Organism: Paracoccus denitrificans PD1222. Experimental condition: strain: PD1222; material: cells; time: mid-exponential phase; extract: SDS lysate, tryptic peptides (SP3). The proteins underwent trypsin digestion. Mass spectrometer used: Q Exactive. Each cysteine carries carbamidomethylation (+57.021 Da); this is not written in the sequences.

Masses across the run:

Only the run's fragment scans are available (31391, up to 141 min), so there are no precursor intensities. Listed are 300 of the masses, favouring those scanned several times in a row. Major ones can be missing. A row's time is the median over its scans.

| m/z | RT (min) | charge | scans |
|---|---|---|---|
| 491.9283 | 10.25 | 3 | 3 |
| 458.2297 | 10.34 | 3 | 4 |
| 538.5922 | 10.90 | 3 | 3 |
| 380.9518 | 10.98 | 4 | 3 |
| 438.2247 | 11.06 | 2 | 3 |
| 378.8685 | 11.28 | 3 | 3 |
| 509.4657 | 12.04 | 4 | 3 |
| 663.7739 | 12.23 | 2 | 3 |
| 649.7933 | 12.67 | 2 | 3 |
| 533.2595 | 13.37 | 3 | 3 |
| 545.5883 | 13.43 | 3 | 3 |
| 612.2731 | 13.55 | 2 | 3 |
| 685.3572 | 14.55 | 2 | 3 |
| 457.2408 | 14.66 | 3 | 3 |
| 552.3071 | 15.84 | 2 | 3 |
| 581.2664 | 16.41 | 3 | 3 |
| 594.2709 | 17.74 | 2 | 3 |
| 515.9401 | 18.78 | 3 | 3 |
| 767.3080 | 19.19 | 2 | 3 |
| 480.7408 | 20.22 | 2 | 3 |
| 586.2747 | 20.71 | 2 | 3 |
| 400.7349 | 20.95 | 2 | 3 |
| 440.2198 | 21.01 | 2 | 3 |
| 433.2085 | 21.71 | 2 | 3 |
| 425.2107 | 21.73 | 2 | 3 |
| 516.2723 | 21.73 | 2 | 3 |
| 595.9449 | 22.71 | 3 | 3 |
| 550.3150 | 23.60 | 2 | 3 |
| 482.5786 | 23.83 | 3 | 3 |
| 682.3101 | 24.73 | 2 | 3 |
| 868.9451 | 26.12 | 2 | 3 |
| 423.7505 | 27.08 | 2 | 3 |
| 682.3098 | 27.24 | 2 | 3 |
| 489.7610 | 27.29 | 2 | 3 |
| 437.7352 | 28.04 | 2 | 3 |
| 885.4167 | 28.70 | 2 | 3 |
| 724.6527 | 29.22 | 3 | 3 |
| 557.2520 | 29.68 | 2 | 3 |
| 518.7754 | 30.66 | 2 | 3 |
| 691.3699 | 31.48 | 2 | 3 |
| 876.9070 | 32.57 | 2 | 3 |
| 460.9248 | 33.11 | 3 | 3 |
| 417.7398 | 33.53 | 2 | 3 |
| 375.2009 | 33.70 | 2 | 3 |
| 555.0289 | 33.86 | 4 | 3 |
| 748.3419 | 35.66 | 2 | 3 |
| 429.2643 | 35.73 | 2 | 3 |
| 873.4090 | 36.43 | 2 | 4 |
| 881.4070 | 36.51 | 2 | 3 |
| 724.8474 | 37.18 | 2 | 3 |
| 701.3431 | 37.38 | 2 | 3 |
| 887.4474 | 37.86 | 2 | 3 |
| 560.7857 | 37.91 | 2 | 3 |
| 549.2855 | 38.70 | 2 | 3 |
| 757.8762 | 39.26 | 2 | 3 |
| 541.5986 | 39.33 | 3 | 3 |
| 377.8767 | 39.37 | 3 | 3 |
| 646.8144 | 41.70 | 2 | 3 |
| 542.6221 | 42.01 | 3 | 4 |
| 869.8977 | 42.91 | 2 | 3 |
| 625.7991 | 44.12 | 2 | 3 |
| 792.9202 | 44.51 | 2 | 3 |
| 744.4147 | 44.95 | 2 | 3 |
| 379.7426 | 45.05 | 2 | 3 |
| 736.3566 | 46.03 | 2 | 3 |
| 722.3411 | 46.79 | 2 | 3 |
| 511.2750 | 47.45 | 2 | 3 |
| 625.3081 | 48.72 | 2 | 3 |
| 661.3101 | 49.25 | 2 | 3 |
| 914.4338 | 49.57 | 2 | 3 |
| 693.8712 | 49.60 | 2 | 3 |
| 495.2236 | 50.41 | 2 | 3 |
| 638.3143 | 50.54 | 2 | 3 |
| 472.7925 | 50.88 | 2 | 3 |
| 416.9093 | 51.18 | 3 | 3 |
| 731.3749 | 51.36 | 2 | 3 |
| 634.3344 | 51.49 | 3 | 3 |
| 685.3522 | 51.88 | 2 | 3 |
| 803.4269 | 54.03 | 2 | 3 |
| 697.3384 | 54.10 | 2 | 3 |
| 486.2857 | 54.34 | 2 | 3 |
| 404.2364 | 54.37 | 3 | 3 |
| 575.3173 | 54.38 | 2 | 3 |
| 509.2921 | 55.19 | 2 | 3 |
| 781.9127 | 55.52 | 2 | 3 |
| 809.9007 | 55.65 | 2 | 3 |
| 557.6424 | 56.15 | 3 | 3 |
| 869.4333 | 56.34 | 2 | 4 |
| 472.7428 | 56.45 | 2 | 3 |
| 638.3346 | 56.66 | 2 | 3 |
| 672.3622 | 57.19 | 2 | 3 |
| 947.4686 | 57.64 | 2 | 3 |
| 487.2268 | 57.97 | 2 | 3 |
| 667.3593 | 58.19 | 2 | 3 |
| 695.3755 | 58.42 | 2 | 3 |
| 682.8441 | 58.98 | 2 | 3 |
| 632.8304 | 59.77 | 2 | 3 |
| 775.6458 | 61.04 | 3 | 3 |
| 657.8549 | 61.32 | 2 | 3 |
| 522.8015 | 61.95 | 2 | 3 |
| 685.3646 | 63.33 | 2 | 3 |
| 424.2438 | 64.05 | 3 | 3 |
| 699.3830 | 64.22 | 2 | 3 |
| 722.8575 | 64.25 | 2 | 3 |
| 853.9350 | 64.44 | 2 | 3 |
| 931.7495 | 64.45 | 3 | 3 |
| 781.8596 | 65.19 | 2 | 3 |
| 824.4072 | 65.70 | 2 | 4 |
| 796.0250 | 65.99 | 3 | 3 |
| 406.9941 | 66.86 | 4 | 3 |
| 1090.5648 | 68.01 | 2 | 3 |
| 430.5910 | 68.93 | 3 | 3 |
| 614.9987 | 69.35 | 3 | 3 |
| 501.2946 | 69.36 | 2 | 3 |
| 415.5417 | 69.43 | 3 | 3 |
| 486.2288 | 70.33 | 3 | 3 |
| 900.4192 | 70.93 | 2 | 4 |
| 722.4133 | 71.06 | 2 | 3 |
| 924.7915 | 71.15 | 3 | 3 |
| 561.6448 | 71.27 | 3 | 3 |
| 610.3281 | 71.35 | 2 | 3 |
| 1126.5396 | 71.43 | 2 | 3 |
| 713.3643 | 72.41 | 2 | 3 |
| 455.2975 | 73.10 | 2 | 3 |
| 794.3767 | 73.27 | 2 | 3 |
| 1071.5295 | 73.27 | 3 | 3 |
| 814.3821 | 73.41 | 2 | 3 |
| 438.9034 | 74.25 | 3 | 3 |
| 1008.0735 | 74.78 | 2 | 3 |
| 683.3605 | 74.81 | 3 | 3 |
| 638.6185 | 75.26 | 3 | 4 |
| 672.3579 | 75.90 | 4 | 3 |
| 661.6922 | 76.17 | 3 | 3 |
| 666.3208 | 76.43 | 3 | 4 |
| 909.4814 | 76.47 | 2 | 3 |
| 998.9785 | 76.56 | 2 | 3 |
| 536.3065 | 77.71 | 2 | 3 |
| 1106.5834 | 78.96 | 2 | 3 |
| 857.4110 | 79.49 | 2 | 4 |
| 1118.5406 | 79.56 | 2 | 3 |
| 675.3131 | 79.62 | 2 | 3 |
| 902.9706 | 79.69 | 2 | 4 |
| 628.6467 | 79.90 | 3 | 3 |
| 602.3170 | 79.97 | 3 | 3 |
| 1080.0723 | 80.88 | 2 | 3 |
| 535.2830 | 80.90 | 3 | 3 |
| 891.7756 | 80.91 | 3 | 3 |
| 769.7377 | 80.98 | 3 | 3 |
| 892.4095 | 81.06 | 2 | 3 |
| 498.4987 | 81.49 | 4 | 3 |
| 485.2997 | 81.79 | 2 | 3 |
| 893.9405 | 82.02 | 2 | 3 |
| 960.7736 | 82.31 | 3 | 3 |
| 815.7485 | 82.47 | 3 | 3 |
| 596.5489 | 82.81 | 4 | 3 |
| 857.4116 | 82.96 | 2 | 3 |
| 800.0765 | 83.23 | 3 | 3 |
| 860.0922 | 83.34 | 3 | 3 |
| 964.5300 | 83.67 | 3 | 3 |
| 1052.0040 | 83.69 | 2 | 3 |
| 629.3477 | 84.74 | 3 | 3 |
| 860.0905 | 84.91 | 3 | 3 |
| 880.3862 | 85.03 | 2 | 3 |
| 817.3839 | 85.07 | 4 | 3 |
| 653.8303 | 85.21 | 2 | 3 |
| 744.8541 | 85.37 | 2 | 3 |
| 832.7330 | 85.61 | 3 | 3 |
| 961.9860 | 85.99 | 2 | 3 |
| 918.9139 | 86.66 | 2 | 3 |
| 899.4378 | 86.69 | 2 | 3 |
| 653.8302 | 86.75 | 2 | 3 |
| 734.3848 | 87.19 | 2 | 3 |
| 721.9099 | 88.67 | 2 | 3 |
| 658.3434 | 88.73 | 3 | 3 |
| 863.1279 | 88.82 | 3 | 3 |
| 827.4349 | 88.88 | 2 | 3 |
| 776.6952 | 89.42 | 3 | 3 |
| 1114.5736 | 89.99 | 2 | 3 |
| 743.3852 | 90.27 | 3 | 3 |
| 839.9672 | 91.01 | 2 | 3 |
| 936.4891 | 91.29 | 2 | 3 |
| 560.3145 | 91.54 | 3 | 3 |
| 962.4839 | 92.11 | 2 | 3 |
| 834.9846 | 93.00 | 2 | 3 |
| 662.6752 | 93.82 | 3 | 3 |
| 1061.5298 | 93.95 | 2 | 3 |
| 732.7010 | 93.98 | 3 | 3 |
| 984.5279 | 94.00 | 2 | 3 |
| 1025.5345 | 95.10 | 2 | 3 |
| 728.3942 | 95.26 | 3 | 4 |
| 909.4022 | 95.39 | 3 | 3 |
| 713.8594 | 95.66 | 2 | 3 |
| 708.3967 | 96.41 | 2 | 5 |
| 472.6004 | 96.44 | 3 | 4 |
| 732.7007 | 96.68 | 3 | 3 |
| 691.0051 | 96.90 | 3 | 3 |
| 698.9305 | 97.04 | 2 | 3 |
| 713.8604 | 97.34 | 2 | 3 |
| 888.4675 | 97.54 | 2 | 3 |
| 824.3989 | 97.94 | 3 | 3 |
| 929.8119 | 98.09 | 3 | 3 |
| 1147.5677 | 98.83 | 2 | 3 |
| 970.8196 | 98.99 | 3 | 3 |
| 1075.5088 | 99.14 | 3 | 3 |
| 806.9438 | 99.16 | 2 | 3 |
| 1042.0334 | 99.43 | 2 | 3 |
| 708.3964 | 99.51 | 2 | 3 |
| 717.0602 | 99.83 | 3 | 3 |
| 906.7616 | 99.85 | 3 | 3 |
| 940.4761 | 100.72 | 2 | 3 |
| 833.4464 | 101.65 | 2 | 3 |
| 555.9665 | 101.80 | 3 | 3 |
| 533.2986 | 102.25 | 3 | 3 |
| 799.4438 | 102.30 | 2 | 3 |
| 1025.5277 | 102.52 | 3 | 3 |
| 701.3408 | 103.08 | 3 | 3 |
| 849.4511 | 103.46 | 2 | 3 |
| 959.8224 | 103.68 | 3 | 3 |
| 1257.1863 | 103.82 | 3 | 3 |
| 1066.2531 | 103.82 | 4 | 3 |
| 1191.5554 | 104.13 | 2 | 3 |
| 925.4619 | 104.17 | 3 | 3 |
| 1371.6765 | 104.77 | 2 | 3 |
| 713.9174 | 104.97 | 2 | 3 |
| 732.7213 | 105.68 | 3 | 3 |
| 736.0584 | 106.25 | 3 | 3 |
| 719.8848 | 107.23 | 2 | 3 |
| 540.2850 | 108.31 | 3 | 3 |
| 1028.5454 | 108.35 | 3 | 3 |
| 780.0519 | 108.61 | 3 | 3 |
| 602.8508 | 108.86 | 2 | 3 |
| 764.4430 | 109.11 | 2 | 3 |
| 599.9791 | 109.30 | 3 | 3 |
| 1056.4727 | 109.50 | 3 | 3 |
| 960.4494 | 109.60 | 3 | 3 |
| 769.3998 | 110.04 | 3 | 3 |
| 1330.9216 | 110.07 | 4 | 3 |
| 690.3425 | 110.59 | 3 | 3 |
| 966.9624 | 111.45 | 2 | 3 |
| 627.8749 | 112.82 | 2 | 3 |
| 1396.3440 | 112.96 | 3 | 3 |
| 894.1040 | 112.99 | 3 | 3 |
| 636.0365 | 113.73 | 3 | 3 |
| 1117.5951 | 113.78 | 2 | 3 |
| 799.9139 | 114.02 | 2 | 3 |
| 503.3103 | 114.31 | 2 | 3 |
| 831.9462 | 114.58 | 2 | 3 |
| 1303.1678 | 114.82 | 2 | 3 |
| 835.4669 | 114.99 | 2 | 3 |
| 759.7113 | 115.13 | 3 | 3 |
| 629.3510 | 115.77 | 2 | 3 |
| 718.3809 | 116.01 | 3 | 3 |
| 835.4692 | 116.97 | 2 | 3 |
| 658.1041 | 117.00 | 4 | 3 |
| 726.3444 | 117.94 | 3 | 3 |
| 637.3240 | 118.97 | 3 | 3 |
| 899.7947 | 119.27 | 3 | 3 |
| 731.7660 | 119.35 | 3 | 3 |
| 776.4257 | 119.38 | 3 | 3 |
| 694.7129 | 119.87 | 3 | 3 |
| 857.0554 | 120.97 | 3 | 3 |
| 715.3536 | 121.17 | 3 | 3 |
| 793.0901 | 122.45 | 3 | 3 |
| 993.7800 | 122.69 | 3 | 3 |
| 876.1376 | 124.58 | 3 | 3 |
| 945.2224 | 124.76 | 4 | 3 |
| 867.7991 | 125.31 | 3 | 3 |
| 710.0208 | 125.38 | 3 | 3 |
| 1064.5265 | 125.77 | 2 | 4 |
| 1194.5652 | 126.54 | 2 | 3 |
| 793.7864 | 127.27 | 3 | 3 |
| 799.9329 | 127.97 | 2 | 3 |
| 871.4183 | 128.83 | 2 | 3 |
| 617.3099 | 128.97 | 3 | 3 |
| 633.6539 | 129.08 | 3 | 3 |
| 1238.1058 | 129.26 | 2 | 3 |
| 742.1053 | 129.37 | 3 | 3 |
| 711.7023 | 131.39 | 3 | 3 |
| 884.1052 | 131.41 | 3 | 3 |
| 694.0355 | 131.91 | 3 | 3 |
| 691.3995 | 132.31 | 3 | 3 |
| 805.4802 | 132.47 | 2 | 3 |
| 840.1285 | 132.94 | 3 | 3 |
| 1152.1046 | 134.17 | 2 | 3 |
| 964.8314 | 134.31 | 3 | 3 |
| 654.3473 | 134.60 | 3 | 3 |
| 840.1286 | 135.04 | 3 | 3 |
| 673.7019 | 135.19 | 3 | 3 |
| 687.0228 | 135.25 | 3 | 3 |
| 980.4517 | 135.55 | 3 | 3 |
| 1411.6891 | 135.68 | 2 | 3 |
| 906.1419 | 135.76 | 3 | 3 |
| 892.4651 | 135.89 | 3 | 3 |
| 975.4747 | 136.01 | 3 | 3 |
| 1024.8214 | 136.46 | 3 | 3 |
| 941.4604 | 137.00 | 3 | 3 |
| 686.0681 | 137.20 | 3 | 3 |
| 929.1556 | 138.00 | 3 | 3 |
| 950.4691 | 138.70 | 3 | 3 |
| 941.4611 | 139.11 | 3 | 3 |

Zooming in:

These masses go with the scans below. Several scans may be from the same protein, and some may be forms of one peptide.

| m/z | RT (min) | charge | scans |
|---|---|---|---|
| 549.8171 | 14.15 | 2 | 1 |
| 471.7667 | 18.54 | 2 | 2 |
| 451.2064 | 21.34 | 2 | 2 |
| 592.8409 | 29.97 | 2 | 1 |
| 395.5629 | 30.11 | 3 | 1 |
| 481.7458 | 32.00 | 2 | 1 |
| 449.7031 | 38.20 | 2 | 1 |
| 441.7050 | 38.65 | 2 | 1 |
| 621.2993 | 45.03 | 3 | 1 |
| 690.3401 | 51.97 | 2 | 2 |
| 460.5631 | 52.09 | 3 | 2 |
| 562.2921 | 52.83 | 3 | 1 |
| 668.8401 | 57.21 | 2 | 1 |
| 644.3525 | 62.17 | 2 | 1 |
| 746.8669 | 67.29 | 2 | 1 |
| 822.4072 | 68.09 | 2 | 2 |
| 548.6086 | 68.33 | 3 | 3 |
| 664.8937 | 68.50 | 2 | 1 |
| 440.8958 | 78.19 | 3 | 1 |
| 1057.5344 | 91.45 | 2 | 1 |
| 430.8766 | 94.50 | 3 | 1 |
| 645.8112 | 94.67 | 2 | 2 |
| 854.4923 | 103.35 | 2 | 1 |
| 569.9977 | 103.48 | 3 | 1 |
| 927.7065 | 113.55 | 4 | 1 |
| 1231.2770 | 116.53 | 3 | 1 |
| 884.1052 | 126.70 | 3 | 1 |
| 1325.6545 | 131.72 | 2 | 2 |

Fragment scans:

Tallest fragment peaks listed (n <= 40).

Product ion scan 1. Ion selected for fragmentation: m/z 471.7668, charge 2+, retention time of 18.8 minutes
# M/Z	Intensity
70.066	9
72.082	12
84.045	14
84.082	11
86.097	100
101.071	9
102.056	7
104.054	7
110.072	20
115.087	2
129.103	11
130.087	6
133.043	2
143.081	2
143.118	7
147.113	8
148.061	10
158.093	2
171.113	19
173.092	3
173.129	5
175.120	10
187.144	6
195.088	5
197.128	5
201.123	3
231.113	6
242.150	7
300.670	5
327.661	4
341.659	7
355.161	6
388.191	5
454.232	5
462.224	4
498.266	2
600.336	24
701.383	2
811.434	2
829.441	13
Fragment annotation:
Imm-P 70.066
Imm-V 72.082
Imm-E-H2O 84.045
Imm-K-NH3 84.082
Imm-L/I 86.097
Imm-Q 101.071
Imm-E 102.056
y1-H2O 129.103
y1-NH3 130.087
a2 143.118
y1 147.113
b2 171.113
int AT 173.092
b3 242.150
y5^2+ 300.670
int PEQ 355.161
int PEQV 454.232
y5 600.336
y6 701.383
y8-H2O 811.434
y8 829.441
Proposed sequence: LGATPEQVK, almost certain, 99%
Protein: Aromatic-amino-acid aminotransferase (tyrB, P95468)

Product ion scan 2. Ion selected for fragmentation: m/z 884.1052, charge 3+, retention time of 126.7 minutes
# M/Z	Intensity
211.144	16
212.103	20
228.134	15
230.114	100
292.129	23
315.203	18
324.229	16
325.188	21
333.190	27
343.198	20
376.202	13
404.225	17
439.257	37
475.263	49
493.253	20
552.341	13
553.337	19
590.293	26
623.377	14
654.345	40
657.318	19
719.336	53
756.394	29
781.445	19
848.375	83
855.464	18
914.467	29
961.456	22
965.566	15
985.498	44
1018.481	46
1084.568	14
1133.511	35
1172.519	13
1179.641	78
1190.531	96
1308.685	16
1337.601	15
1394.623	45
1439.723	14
Fragment annotation:
int LP 211.144
b3-H2O 212.103
b3 230.114
int YQ 292.129
a4 315.203
int LPL 324.229
b4-H2O 325.188
y3 333.190
b4 343.198
y4 404.225
int PLID 439.257
y5 475.263
int PLIDL 552.341
b6 553.337
y6 590.293
int PLIDLA 623.377
y7 719.336
b8 781.445
y8 848.375
y9 961.456
b10 965.566
y10 1018.481
y11 1133.511
y12-H2O 1172.519
y12 1190.531
y13 1337.601
y14 1394.623
Proposed sequence: TGALPLIDLAYQGFGDGLEEDAAGTR, almost certain, 99%
Protein: Aromatic-amino-acid aminotransferase (tyrB, P95468)
Likely co-fragmented peptide: TPALGDVPYAVQMEPNLVVEFYAK [z=3] - b7 654.345, y6 756.394, y7 855.464, b9 914.467, b10 985.498, b11 1084.568, y10 1179.641, y11 1308.685, y12 1439.723

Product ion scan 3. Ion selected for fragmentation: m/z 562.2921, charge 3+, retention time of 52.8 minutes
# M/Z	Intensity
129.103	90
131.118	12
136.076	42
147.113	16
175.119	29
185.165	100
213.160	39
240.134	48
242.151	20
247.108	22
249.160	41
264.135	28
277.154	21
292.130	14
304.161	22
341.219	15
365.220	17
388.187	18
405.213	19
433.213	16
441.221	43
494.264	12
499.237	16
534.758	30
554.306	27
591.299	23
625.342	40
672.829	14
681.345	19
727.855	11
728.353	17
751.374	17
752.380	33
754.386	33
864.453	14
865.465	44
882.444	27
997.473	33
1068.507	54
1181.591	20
Fragment annotation:
Imm-Y 136.076
y1 175.119
a2 185.165
b2 213.160
int LQ 242.151
int YL-CO 249.160
int QY-CO 264.135
int YL 277.154
int QY 292.130
y2 304.161
b3 341.219
int LQY 405.213
y7-NH3^2+ 433.213
y3 441.221
y8^2+ 499.237
y9^2+ 534.758
y4 554.306
y10^2+ 591.299
y5 625.342
y11^2+ 672.829
y12-H2O^2+ 727.855
y12-NH3^2+ 728.353
y6 754.386
y7 882.444
y8 997.473
y9 1068.507
y10 1181.591
Proposed sequence: VLQYLADQEALHER, almost certain, 99%
Protein: Putative transcriptional regulator, XRE family (Pden_3746, A1B8G9)

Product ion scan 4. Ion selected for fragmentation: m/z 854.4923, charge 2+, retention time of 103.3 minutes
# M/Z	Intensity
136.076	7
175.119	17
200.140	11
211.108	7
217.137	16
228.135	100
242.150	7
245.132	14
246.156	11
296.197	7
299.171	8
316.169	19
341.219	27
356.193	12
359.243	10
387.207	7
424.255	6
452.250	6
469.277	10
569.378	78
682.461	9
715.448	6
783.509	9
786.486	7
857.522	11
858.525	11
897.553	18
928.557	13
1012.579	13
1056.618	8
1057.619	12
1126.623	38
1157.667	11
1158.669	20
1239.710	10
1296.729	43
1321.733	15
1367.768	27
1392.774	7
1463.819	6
Fragment annotation:
y1 175.119
a2 200.140
b2-NH3 211.108
b2 228.135
int IAG 242.150
y2 246.156
int NIA 299.171
b3 341.219
int NIAG 356.193
y3 359.243
b5-NH3 452.250
b5 469.277
y5 569.378
y6 682.461
y7 783.509
y8 897.553
y9 1012.579
y10 1126.623
y11 1239.710
y12 1296.729
y13 1367.768
y14-NH3 1463.819
Proposed sequence: INIAGLNDNTIPILAR, almost certain, 99%
Protein: Aromatic-amino-acid aminotransferase (tyrB, P95468)
Likely co-fragmented peptide: MLAAYTQAAASLNLLR [z=2] - b2 245.132, b3 316.169, b4 387.207, y6 715.448, y7 786.486, y8 857.522, y9 928.557, y10 1056.618, y11 1157.667

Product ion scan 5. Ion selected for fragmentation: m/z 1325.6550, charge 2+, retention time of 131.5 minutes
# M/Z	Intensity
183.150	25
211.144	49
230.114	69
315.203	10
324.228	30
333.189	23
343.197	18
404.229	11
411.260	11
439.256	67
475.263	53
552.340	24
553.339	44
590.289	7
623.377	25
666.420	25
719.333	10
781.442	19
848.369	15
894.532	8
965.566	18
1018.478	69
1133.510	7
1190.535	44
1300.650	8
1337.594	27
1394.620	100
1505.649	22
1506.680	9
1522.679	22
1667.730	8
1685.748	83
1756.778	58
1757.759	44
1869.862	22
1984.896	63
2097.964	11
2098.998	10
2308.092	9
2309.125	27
Same neutral mass as scan 2, at another charge, but 5 min later. Shared peaks include scan 2's y6, y7, y8, y10, y11, y12, y13 and y14.
Fragment annotation:
int LP-CO 183.150
int LP 211.144
b3 230.114
a4 315.203
int LPL 324.228
y3 333.189
b4 343.197
y4 404.229
int PLID 439.256
y5 475.263
int PLIDL 552.340
b6 553.339
y6 590.289
int PLIDLA 623.377
b7 666.420
y7 719.333
b8 781.442
y8 848.369
b9 894.532
b10 965.566
y10 1018.478
y11 1133.510
y12 1190.535
y13 1337.594
y14 1394.620
y15-NH3 1505.649
y15 1522.679
y16-H2O 1667.730
y16 1685.748
y17 1756.778
y18 1869.862
y19 1984.896
y20 2097.964
y22 2308.092
Proposed sequence: TGALPLIDLAYQGFGDGLEEDAAGTR, almost certain, 99%
Protein: Aromatic-amino-acid aminotransferase (tyrB, P95468)

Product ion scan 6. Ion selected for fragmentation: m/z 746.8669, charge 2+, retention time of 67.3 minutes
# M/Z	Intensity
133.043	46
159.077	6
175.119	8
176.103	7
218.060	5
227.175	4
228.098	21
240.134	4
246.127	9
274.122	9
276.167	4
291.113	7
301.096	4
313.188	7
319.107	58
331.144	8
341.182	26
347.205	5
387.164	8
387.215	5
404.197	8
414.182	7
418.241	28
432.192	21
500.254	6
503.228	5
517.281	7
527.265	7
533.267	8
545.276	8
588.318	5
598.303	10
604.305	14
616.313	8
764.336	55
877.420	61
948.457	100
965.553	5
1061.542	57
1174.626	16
Fragment annotation:
Imm-C(cam) 133.043
b2 159.077
y1 175.119
int GC 218.060
int LL 227.175
int CL-CO 246.127
int CL 274.122
y2 276.167
a3 291.113
b3-H2O 301.096
b3 319.107
int GCL 331.144
y3 347.205
a4 404.197
b4-H2O 414.182
y4 418.241
b4 432.192
a5 517.281
b5-H2O 527.265
y5 533.267
b5 545.276
a6 588.318
b6-H2O 598.303
y6 604.305
b6 616.313
y7 764.336
y8 877.420
y9 948.457
y10 1061.542
y11 1174.626
Proposed sequence: TGCLLALCADAATR, almost certain, 99%
Protein: Aromatic-amino-acid aminotransferase (tyrB, P95468)

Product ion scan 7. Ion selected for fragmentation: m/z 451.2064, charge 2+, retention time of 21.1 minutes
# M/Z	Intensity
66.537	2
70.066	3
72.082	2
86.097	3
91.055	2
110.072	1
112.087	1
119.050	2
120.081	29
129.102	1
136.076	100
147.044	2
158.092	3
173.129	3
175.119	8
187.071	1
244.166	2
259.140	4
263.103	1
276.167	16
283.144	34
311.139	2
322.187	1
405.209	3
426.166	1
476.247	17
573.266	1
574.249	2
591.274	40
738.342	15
Fragment annotation:
Imm-R-NH3 112.087
Imm-F 120.081
Imm-Y 136.076
y1-NH3 158.092
y1 175.119
int DA 187.071
y2-NH3 259.140
int FD 263.103
y2 276.167
a2 283.144
b2 311.139
y3 405.209
b3 426.166
y4 476.247
y5-H2O 573.266
y5-NH3 574.249
y5 591.274
y6 738.342
Proposed sequence: YFDAETR, almost certain, 99%
Protein: Aromatic-amino-acid aminotransferase (tyrB, P95468)

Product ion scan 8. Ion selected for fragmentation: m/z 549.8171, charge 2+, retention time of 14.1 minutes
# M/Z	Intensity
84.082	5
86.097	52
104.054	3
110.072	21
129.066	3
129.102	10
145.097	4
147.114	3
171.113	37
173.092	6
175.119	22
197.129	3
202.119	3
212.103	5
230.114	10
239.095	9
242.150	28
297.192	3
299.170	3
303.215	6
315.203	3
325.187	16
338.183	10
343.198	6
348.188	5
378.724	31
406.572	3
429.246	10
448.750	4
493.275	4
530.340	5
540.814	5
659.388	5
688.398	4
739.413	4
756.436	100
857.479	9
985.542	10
Against scan 1, this peptide measures about 156.10 Da heavier. Recurring here: that scan's b2 and b3. Shifted by that mass, divided by the ion's charge: that scan's y1 to 303.215 (y2 here), y5 to 756.436 (y6 here), y5^2+ to 378.724 (y6^2+ here), y6 to 857.479 (y7 here), y8 to 985.542 (y9 here).
Fragment annotation:
Imm-K-NH3 84.082
Imm-L/I 86.097
int GA 129.066
int AT-CO 145.097
b2 171.113
int AT 173.092
y1 175.119
int GAT-H2O 212.103
int GAT 230.114
b3 242.150
y2 303.215
a4 315.203
b4-H2O 325.187
b4 343.198
y6^2+ 378.724
y7^2+ 429.246
y9^2+ 493.275
y4 530.340
precursor-H2O^2+ 540.814
y5 659.388
y6-NH3 739.413
y6 756.436
y7 857.479
y9 985.542
Proposed sequence: LGATPEQVKR, almost certain, 99%
Protein: Aromatic-amino-acid aminotransferase (tyrB, P95468)

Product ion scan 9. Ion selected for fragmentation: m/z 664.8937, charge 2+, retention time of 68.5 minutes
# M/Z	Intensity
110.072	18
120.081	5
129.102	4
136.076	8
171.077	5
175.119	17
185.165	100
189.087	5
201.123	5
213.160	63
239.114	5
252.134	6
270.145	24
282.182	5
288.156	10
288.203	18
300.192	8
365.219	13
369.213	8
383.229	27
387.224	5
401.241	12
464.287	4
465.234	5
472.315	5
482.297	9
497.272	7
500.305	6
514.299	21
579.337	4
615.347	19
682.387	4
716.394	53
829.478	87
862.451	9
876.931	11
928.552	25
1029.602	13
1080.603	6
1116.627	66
Fragment annotation:
int ST-H2O 171.077
y1 175.119
a2 185.165
int ST 189.087
int TV 201.123
b2 213.160
int VST-H2O 270.145
b3-H2O 282.182
int VST 288.156
y2 288.203
b3 300.192
b4-H2O 383.229
int VSTV 387.224
b4 401.241
a5 472.315
b5-H2O 482.297
y4-NH3 497.272
b5 500.305
y4 514.299
y5 615.347
y6 716.394
y7 829.478
y8 928.552
y9 1029.602
y10 1116.627
Proposed sequence: IVSTVLTTPELR, almost certain, 99%
Protein: Aromatic-amino-acid aminotransferase (tyrB, P95468)

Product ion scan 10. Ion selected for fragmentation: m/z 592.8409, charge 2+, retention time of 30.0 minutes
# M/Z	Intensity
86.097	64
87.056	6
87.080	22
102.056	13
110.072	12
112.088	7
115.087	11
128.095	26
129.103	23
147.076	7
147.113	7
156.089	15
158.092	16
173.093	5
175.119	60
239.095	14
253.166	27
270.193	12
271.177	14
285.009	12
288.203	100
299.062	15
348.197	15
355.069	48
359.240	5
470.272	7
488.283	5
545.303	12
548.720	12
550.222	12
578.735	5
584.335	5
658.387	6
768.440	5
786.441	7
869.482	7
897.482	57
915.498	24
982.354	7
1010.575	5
Fragment annotation:
Imm-L/I 86.097
Imm-E 102.056
Imm-R-NH3 112.088
y1-NH3 158.092
y1 175.119
b2-NH3 253.166
b2 270.193
y2-NH3 271.177
y2 288.203
y5 545.303
precursor-NH3^2+ 584.335
y6 658.387
b7 768.440
y7 786.441
a8 869.482
b8 897.482
y8 915.498
b9 1010.575
Proposed sequence: LREQLAGELR, almost certain, 99%
Protein: Aromatic-amino-acid aminotransferase (tyrB, P95468)

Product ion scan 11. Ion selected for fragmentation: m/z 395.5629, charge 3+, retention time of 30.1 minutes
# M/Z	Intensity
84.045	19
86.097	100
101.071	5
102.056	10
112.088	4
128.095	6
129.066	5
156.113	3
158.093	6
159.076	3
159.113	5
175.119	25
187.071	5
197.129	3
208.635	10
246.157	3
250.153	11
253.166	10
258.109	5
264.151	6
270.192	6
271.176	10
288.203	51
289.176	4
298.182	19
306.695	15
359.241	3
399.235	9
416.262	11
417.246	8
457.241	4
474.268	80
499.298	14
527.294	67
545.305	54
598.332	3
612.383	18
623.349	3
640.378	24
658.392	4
The same neutral mass as scan 10, at another charge and at about the same time. The peaks in common include that scan's b2, y1, y2, y5 and y6.
Fragment annotation:
Imm-E-H2O 84.045
Imm-L/I 86.097
Imm-Q 101.071
Imm-E 102.056
Imm-R-NH3 112.088
int AG 129.066
y1-NH3 158.093
int GE-CO 159.076
y1 175.119
int GE 187.071
b2-NH3 253.166
int EQ 258.109
b4^2+ 264.151
b2 270.192
y2-NH3 271.176
y2 288.203
b3 399.235
y3 417.246
y4-NH3 457.241
y4 474.268
a4 499.298
b4 527.294
y5 545.305
a5 612.383
b5-NH3 623.349
b5 640.378
y6 658.392
Proposed sequence: LREQLAGELR, almost certain, 99%
Protein: Aromatic-amino-acid aminotransferase (tyrB, P95468)

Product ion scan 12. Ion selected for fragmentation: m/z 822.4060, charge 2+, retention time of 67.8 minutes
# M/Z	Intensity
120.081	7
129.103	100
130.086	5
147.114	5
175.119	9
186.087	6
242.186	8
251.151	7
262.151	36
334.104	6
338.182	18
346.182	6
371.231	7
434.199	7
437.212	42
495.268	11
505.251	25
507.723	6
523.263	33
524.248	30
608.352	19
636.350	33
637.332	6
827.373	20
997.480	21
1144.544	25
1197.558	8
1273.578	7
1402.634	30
Fragment annotation:
Imm-F 120.081
y1 175.119
b2 242.186
y2 262.151
b3 371.231
y4 434.199
y7 827.373
y9 997.480
y10 1144.544
y11 1273.578
y12 1402.634
Proposed sequence: IKEEFGIYMVGDSR, almost certain, 99%
Protein: Aromatic-amino-acid aminotransferase (tyrB, P95468)

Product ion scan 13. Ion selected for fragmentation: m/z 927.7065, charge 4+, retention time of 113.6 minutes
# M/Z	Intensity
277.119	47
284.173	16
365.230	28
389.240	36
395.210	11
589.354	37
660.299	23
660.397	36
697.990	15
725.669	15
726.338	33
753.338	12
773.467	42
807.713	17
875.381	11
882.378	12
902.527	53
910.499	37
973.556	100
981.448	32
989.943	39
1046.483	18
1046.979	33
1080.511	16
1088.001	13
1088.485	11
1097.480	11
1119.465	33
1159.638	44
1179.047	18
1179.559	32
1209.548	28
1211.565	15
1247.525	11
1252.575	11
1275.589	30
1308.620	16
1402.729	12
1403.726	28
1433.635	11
Fragment annotation:
y3 389.240
y5 589.354
b18^3+ 660.299
y6 660.397
b19^3+ 697.990
y7 773.467
b22^3+ 807.713
y8 902.527
b8 910.499
y9 973.556
b18^2+ 989.943
b19^2+ 1046.483
b19^2+ iso1 1046.979
b20-H2O^2+ 1088.001
b20-NH3^2+ 1088.485
y10 1159.638
y12 1402.729
Proposed sequence: KGDM(ox)VLLHGCCHNPTGANLTLDQWAEIASILEK, highly likely, 90%
Protein: Aromatic-amino-acid aminotransferase (tyrB, P95468)
Likely co-fragmented peptide: GMETEVEVVEGMQFDR [z=2] - y6 753.338, b8 875.381, y7 882.378, y8 981.448, y9 1080.511

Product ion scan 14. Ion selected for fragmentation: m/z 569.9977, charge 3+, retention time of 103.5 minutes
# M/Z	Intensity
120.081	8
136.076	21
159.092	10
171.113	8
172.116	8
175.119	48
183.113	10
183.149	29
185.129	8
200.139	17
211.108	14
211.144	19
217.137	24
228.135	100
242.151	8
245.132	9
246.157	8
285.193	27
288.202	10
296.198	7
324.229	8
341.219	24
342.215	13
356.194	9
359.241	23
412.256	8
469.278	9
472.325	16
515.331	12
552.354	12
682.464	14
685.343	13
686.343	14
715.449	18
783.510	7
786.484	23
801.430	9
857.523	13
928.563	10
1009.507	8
Same neutral mass as scan 4, in a different charge state and at about the same time. The peaks in common include that scan's b2, b3, b5, y1, y2, y3, y6 and y7.
Fragment annotation:
int GL 171.113
y1 175.119
int IP-CO 183.149
int IA 185.129
a2 200.139
b2-NH3 211.108
int IP 211.144
b2 228.135
int IAG 242.151
y2 246.157
y5^2+ 285.193
int IPI 324.229
b3 341.219
y3-NH3 342.215
int NIAG 356.194
y3 359.241
b4 412.256
b5 469.278
y4 472.325
y5-NH3 552.354
y6 682.464
y7 783.510
Proposed sequence: INIAGLNDNTIPILAR, almost certain, 99%
Protein: Aromatic-amino-acid aminotransferase (tyrB, P95468)
Likely co-fragmented peptide: MLAAYTQAAASLNLLR [z=3] - b2 245.132, y2 288.202, y4 515.331, y6 715.449, y7 786.484, y8 857.523, y9 928.563

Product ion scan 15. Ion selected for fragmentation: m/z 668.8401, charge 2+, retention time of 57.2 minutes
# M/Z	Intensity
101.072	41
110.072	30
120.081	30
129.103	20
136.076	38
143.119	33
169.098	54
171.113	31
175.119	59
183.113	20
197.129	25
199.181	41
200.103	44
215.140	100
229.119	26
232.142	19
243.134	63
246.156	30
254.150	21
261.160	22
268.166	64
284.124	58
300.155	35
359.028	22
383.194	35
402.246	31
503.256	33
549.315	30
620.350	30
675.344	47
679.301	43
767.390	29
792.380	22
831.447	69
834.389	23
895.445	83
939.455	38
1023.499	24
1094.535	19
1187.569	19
Fragment annotation:
Imm-Q 101.072
Imm-F 120.081
y1 175.119
a2 215.140
b2 243.134
y3 402.246
y4 549.315
y5 620.350
y6 767.390
y8-CH4SO 831.447
y8 895.445
y9 1023.499
y10 1094.535
Proposed sequence: ELAQGAM(ox)AFLNR, almost certain, 99%
Protein: Aromatic-amino-acid aminotransferase (tyrB, P95468)

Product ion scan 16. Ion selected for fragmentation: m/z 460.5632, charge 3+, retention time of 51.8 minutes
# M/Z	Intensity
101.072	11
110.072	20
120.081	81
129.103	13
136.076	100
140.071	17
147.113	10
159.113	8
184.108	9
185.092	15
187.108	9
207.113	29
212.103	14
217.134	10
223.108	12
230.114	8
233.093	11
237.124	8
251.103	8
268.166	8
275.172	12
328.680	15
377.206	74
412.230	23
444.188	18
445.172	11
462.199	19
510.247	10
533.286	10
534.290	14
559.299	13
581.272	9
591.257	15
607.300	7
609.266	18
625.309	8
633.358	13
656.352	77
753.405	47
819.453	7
Fragment annotation:
a1 101.072
Imm-H 110.072
Imm-F 120.081
y1-H2O 129.103
Imm-Y 136.076
y1 147.113
b2-H2O 212.103
int YS-CO 223.108
b2 230.114
int YS-H2O 233.093
int YS 251.103
y3 275.172
y6^2+ 328.680
y7^2+ 377.206
y4 412.230
b4-H2O 462.199
int PFHGA 510.247
y5 559.299
int PPFHGA 607.300
b5-H2O 609.266
y6 656.352
y7 753.405
Proposed sequence: QTYSFPPFHGAK, almost certain, 99%
Protein: Aromatic-amino-acid aminotransferase (tyrB, P95468)

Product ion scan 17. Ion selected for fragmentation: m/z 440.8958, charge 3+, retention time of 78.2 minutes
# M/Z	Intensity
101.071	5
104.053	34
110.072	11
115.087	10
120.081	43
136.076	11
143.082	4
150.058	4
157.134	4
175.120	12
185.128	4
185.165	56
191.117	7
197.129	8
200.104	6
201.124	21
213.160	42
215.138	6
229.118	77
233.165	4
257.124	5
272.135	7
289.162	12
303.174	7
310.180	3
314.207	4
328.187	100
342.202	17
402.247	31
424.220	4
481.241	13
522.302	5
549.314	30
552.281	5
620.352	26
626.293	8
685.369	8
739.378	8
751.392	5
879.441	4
Compared with scan 15, this peptide measures about 16.00 Da lighter. Shared peaks include that scan's y1, y3, y4 and y5. Moved by the same mass: that scan's y6 to 751.392.
Fragment annotation:
Imm-Q 101.071
Imm-M 104.053
Imm-F 120.081
y1 175.120
a2 215.138
int AQG 257.124
y2-NH3 272.135
y2 289.162
y3 402.247
b4-H2O 424.220
b5-H2O 481.241
y4 549.314
b6-H2O 552.281
y5 620.352
y6 751.392
Proposed sequence: ELAQGAMAFLNR, almost certain, 99%
Protein: Aromatic-amino-acid aminotransferase (tyrB, P95468)

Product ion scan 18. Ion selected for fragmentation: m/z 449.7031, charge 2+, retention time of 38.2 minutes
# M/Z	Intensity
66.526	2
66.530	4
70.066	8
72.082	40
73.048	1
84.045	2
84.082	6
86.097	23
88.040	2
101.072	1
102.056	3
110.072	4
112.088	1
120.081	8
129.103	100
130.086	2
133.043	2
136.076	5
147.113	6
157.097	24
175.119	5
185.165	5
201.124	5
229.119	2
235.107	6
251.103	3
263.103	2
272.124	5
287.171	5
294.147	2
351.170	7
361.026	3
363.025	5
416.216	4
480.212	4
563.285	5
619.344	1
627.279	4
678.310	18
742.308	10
Fragment annotation:
Imm-V 72.082
Imm-E-H2O 84.045
Imm-K-NH3 84.082
Imm-D 88.040
Imm-E 102.056
Imm-F 120.081
a2 129.103
y1-NH3 130.086
y1 147.113
b2 157.097
int DF-CO 235.107
int DF 263.103
b3 272.124
y3-CH4SO 287.171
y2 294.147
y3 351.170
y4-CH4SO 416.216
y4 480.212
y5-CH4SO 563.285
y5 627.279
y6-CH4SO 678.310
y6 742.308
Proposed sequence: GVDFEGM(ox)K, almost certain, 99%
Protein: Aromatic-amino-acid aminotransferase (tyrB, P95468)

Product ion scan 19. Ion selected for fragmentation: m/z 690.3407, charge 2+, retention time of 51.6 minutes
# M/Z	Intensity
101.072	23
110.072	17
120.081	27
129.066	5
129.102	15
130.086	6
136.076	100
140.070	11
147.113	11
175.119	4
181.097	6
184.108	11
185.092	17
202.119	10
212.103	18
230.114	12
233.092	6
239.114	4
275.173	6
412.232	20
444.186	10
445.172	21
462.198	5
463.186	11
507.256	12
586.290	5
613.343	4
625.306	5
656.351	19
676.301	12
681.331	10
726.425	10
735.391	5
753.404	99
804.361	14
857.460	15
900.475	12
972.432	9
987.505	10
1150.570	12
Same neutral mass as scan 16, at another charge and at about the same time. Recurring here: that scan's b2, y1, y3, y4, y6 and y7.
Fragment annotation:
a1 101.072
Imm-H 110.072
Imm-F 120.081
int GA 129.066
y1-H2O 129.102
y1-NH3 130.086
Imm-Y 136.076
y1 147.113
a2 202.119
b2-H2O 212.103
b2 230.114
y3 275.173
y4 412.232
b4-H2O 462.198
b4-NH3 463.186
y6 656.351
precursor-H2O^2+ 681.331
y7 753.404
b7-NH3 804.361
y8 900.475
y9 987.505
y10 1150.570
Proposed sequence: QTYSFPPFHGAK, almost certain, 99%
Protein: Aromatic-amino-acid aminotransferase (tyrB, P95468)

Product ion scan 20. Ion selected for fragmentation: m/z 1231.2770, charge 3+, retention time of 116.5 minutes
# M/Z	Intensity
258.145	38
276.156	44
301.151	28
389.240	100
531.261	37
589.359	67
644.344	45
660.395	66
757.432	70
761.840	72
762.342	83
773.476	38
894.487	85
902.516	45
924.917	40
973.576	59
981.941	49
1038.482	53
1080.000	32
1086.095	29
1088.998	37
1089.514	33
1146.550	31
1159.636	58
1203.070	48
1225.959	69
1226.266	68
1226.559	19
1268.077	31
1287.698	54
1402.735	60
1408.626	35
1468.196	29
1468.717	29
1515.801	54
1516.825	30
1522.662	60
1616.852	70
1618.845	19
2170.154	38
Against scan 13, the neutral mass is about 15.99 Da lighter. Shared peaks include that scan's y3, y5, y6, y7, y8, y10 and y12. Shifted by that mass, divided by the ion's charge: that scan's b18^2+ to 981.941, b19^2+ to 1038.482.
Fragment annotation:
y2-H2O 258.145
y2 276.156
b3 301.151
y3 389.240
b5 531.261
y5 589.359
b6 644.344
y6 660.395
b7 757.432
b13^2+ 761.840
b13^2+ iso1 762.342
y7 773.476
b8 894.487
y8 902.516
b17^2+ 924.917
b18^2+ 981.941
b19^2+ 1038.482
b20-H2O^2+ 1080.000
b20^2+ 1088.998
y10 1159.636
b22^2+ 1203.070
y11 1287.698
y12 1402.735
b12 1408.626
y26^2+ 1468.196
y13 1515.801
b13 1522.662
y14 1616.852
y20 2170.154
Proposed sequence: KGDMVLLHGCCHNPTGANLTLDQWAEIASILEK, almost certain, 99%
Protein: Aromatic-amino-acid aminotransferase (tyrB, P95468)

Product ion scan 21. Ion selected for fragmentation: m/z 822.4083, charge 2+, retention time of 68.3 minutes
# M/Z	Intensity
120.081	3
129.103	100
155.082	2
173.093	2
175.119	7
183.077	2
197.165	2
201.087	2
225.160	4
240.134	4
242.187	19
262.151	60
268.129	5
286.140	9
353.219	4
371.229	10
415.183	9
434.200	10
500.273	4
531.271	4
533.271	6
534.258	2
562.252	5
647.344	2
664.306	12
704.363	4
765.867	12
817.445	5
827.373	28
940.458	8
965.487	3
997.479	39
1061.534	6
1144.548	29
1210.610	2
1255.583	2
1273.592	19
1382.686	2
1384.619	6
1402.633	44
Same precursor as scan 12. Recurring here: scan 12's y1, y2, y4, y7, y9, y10, y11 and y12.
Fragment annotation:
Imm-F 120.081
y1 175.119
b2-NH3 225.160
b2 242.187
y2 262.151
b3-H2O 353.219
b3 371.229
y4 434.200
b4 500.273
y5 533.271
int KEEF 534.258
b5 647.344
y6 664.306
b6 704.363
y13^2+ 765.867
b7 817.445
y7 827.373
y8 940.458
y9 997.479
y10 1144.548
b10 1210.610
y11-H2O 1255.583
y11 1273.592
y12-H2O 1384.619
y12 1402.633
Proposed sequence: IKEEFGIYMVGDSR, almost certain, 99%
Protein: Aromatic-amino-acid aminotransferase (tyrB, P95468)

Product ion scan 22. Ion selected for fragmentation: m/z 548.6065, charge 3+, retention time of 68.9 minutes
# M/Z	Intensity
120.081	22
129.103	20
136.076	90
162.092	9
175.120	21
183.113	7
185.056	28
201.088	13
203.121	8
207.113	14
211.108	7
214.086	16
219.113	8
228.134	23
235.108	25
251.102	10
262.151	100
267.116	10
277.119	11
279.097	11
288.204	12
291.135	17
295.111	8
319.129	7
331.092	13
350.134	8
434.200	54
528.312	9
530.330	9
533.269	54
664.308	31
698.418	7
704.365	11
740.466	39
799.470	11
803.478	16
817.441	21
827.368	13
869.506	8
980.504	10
Same neutral mass as scan 12, in a different charge state. The peaks in common include scan 12's y1, y2, y4 and y7.
Fragment annotation:
Imm-F 120.081
Imm-Y 136.076
y1 175.120
y2 262.151
int YM-CO 267.116
int EF 277.119
int YM 295.111
y4 434.200
y5 533.269
y6 664.308
b6 704.365
b7 817.441
y7 827.368
b8 980.504
Proposed sequence: IKEEFGIYMVGDSR, almost certain, 99%
Protein: Aromatic-amino-acid aminotransferase (tyrB, P95468)

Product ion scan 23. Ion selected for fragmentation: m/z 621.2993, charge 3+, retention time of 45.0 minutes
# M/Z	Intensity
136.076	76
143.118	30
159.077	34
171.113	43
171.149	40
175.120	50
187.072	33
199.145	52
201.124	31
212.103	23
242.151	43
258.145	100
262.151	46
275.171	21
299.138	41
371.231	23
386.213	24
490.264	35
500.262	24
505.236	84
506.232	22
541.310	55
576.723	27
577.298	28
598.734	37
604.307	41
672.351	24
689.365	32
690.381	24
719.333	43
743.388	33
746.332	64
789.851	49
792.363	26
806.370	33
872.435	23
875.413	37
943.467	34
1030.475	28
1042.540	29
Fragment annotation:
Imm-Y 136.076
a2 143.118
b2 171.113
y1 175.120
int SPN 299.138
b4 371.231
y3 386.213
y4 500.262
y12^2+ 746.332
y13^2+ 789.851
y6 792.363
y8 1030.475
Proposed sequence: LGISPNSYTHYENPNR, almost certain, 99%
Protein: Putative transcriptional regulator, XRE family (Pden_3746, A1B8G9)
Likely co-fragmented peptide: TGVIYYENDSDVNESR [z=3] - b2 159.077, b3 258.145, y2 262.151, y4 505.236, y5 604.307, y6 719.333, y7 806.370

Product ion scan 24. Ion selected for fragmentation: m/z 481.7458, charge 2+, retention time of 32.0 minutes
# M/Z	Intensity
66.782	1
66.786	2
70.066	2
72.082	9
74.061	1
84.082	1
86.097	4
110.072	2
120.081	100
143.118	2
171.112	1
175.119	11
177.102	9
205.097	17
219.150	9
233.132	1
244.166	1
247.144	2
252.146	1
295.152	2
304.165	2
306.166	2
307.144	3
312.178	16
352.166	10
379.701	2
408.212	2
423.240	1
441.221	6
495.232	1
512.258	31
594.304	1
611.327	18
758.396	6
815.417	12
Fragment annotation:
Imm-V 72.082
Imm-H 110.072
Imm-F 120.081
int VA-CO 143.118
int VA 171.112
y1 175.119
a2 177.102
b2 205.097
int FV-CO 219.150
int FV 247.144
y2-NH3 295.152
int GFV 304.165
y5^2+ 306.166
y2 312.178
b3 352.166
y6^2+ 379.701
y7^2+ 408.212
y3 441.221
y4-NH3 495.232
y4 512.258
y5-NH3 594.304
y5 611.327
y6 758.396
y7 815.417
Proposed sequence: FGFVAEHR, almost certain, 99%
Protein: Aromatic-amino-acid aminotransferase (tyrB, P95468)

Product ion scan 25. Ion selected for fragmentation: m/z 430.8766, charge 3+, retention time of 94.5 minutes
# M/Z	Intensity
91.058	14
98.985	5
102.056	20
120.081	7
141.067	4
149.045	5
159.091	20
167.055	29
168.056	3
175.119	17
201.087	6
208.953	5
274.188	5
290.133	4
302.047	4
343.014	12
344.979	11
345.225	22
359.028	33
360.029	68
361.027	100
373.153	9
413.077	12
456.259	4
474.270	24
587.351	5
Fragment annotation:
Imm-E 102.056
Imm-W 159.091
y1 175.119
y2 274.188
y3 345.225
b3 373.153
y4-H2O 456.259
y4 474.270
y5 587.351
Proposed sequence: ADWMAELEAVR, almost certain, 99%
Protein: Aromatic-amino-acid aminotransferase (tyrB, P95468)

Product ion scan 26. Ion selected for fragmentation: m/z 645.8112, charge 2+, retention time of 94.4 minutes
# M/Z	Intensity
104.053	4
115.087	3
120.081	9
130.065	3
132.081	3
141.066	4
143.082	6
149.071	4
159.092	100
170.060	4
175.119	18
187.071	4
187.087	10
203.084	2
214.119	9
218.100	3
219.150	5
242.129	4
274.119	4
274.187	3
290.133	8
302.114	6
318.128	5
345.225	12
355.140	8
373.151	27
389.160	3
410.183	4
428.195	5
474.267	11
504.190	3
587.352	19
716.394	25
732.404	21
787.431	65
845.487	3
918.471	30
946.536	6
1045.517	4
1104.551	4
Same neutral mass as scan 25, in a different charge state and at about the same time. Shared peaks include that scan's b3, y1, y2, y3, y4 and y5.
Fragment annotation:
Imm-M 104.053
Imm-W 159.092
y1 175.119
b2 187.071
int MA 203.084
int DW-CO 274.119
y2 274.187
int WM-CO 290.133
int DW 302.114
int WM 318.128
y3 345.225
b3-H2O 355.140
b3 373.151
y4 474.267
b4 504.190
y5 587.352
y6 716.394
y7 787.431
y8 918.471
y9 1104.551
Proposed sequence: ADWMAELEAVR, almost certain, 99%
Protein: Aromatic-amino-acid aminotransferase (tyrB, P95468)
Likely co-fragmented peptide: AAAMTIPEIFAR [z=2] - b2 143.082, b3 214.119, y6 732.404, y7 845.487, y8 946.536

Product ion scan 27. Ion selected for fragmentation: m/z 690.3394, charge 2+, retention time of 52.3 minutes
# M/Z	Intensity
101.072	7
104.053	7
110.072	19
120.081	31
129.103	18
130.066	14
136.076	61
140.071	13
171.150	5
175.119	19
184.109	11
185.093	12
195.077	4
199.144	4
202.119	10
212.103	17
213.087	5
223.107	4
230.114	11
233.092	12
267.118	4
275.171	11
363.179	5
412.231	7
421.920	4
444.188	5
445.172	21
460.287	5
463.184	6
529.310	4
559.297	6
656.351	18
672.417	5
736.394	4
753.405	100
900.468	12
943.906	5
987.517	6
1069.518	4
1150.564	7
The same precursor as scan 19. Shared peaks include that scan's b2, y3, y4, y6, y7, y8, y9 and y10.
Fragment annotation:
a1 101.072
Imm-H 110.072
Imm-F 120.081
y1-H2O 129.103
Imm-Y 136.076
a2 202.119
b2-H2O 212.103
b2-NH3 213.087
b2 230.114
y3 275.171
y4 412.231
b4-NH3 463.184
y5 559.297
y6 656.351
y7 753.405
y8 900.468
y9 987.517
y10 1150.564
Proposed sequence: QTYSFPPFHGAK, almost certain, 99%
Protein: Aromatic-amino-acid aminotransferase (tyrB, P95468)

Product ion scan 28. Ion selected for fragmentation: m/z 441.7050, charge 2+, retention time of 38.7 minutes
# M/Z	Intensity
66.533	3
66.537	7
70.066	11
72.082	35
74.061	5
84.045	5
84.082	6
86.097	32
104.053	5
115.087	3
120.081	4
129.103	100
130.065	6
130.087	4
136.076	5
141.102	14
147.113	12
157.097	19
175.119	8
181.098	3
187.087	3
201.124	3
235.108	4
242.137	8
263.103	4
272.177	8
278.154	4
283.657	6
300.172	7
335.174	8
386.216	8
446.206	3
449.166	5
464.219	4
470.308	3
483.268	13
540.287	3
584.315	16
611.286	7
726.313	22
Compared with scan 18, this peptide measures about 16.00 Da lighter. The peaks in common include that scan's b2 and y1. Moved by the same mass: that scan's y2 to 278.154, y3 to 335.174, y4 to 464.219, y5 to 611.286, y6 to 726.313.
Fragment annotation:
Imm-V 72.082
Imm-E-H2O 84.045
Imm-K-NH3 84.082
Imm-M 104.053
Imm-F 120.081
a2 129.103
y1-NH3 130.087
y1 147.113
b2 157.097
int DF-CO 235.108
int DF 263.103
y2 278.154
y3 335.174
y4-H2O 446.206
int DFEG 449.166
y4 464.219
y5 611.286
y6 726.313
Proposed sequence: GVDFEGMK, almost certain, 99%
Protein: Aromatic-amino-acid aminotransferase (tyrB, P95468)

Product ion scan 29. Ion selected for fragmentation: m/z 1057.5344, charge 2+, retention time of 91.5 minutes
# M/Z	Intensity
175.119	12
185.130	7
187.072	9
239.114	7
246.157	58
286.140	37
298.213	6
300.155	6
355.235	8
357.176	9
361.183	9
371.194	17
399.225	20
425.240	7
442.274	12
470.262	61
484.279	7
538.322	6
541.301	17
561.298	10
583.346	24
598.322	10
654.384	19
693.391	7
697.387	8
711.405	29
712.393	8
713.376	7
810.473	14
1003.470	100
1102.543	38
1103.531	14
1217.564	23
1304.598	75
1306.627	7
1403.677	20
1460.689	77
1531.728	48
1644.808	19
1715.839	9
Fragment annotation:
y1 175.119
int LA 185.130
b2 187.072
y2 246.157
b3 286.140
int LAL 298.213
int LDA 300.155
int AVLA 355.235
y3 361.183
b4 399.225
b5 470.262
y5 561.298
b6 583.346
b7 654.384
b8-H2O 693.391
b8 711.405
b9 810.473
y9 1003.470
y10 1102.543
y11 1217.564
y12 1304.598
y13 1403.677
y14 1460.689
y15 1531.728
y16 1644.808
y17 1715.839
Proposed sequence: DAVLALAGVSDVPSEESLDAR, almost certain, 99%
Protein: Putative transcriptional regulator, XRE family (Pden_3746, A1B8G9)

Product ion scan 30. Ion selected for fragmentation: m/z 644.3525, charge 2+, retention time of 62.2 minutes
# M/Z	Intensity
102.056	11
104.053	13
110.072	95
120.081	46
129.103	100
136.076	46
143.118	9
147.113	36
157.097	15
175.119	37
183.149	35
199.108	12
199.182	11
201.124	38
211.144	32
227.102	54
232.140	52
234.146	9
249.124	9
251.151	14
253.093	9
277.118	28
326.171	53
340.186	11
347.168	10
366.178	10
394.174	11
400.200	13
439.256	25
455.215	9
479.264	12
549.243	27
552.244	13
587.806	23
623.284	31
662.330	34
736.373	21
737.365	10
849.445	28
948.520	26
Fragment annotation:
Imm-E 102.056
y1-H2O 129.103
y1 147.113
a2 183.149
b2 211.144
y2 234.146
int PEV 326.171
b3 340.186
y3 394.174
b4 439.256
y5 552.244
y11^2+ 587.806
y6 623.284
y7 736.373
y8 849.445
y9 948.520
Proposed sequence: IPEVLIAASCSK, more likely than not, 80%; else LPEVLIAASCSK, less likely, 20%
The I/L forms fit the peaks equally well.
Protein: Aromatic-amino-acid aminotransferase (tyrB, P95468)
Likely co-fragmented peptide: LLDHIKPDVVHIMADGR [z=3] - y1 175.119, y2 232.140, y3 347.168, b4 479.264, y5 549.243, y6 662.330

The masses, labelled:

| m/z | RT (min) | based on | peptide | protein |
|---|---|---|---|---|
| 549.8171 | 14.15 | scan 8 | LGATPEQVKR | tyrB |
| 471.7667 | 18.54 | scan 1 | LGATPEQVK | tyrB |
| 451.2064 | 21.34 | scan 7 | YFDAETR | tyrB |
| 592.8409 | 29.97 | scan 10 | LREQLAGELR | tyrB |
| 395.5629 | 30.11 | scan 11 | LREQLAGELR | tyrB |
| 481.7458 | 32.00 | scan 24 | FGFVAEHR | tyrB |
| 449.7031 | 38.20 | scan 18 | GVDFEGM(ox)K | tyrB |
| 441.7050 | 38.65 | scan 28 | GVDFEGMK | tyrB |
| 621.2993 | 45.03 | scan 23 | LGISPNSYTHYENPNR | Putative transcriptional regulator, XRE family (A1B8G9) |
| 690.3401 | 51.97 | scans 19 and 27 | QTYSFPPFHGAK | tyrB |
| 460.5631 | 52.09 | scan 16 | QTYSFPPFHGAK | tyrB |
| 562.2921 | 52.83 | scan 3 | VLQYLADQEALHER | Putative transcriptional regulator, XRE family (A1B8G9) |
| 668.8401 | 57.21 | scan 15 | ELAQGAM(ox)AFLNR | tyrB |
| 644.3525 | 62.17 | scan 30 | IPEVLIAASCSK (I or L uncertain) | tyrB |
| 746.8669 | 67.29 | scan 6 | TGCLLALCADAATR | tyrB |
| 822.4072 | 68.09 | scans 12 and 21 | IKEEFGIYMVGDSR | tyrB |
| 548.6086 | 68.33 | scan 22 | IKEEFGIYMVGDSR | tyrB |
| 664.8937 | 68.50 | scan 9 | IVSTVLTTPELR | tyrB |
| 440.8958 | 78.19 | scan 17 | ELAQGAMAFLNR | tyrB |
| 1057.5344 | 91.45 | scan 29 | DAVLALAGVSDVPSEESLDAR | Putative transcriptional regulator, XRE family (A1B8G9) |
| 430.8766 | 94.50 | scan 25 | ADWMAELEAVR | tyrB |
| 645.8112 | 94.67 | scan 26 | ADWMAELEAVR | tyrB |
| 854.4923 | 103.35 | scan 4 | INIAGLNDNTIPILAR | tyrB |
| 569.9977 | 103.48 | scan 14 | INIAGLNDNTIPILAR | tyrB |
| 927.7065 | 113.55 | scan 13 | KGDM(ox)VLLHGCCHNPTGANLTLDQWAEIASILEK | tyrB |
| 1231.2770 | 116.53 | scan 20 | KGDMVLLHGCCHNPTGANLTLDQWAEIASILEK | tyrB |
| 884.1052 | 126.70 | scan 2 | TGALPLIDLAYQGFGDGLEEDAAGTR | tyrB |
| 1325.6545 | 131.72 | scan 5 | TGALPLIDLAYQGFGDGLEEDAAGTR | tyrB |

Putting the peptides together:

- Scans 1, 2, 4, 5, 6, 7, 8, 9, 10, 11, 12, 13, 14, 15, 16, 17, 18, 19, 20, 21, 22, 24, 25, 26, 27, 28 and 30: 16 peptides of Aromatic-amino-acid aminotransferase (tyrB, P95468). These scans cover residues 146-160, 168-226, 232-243, 252-312, 318-327, 335-342 and 348-387 of its 394 residues.
- Scans 3, 23 and 29: 3 peptides of Putative transcriptional regulator, XRE family (Pden_3746, A1B8G9). These scans cover residues 57-72, 98-118 and 130-143 of its 157 residues.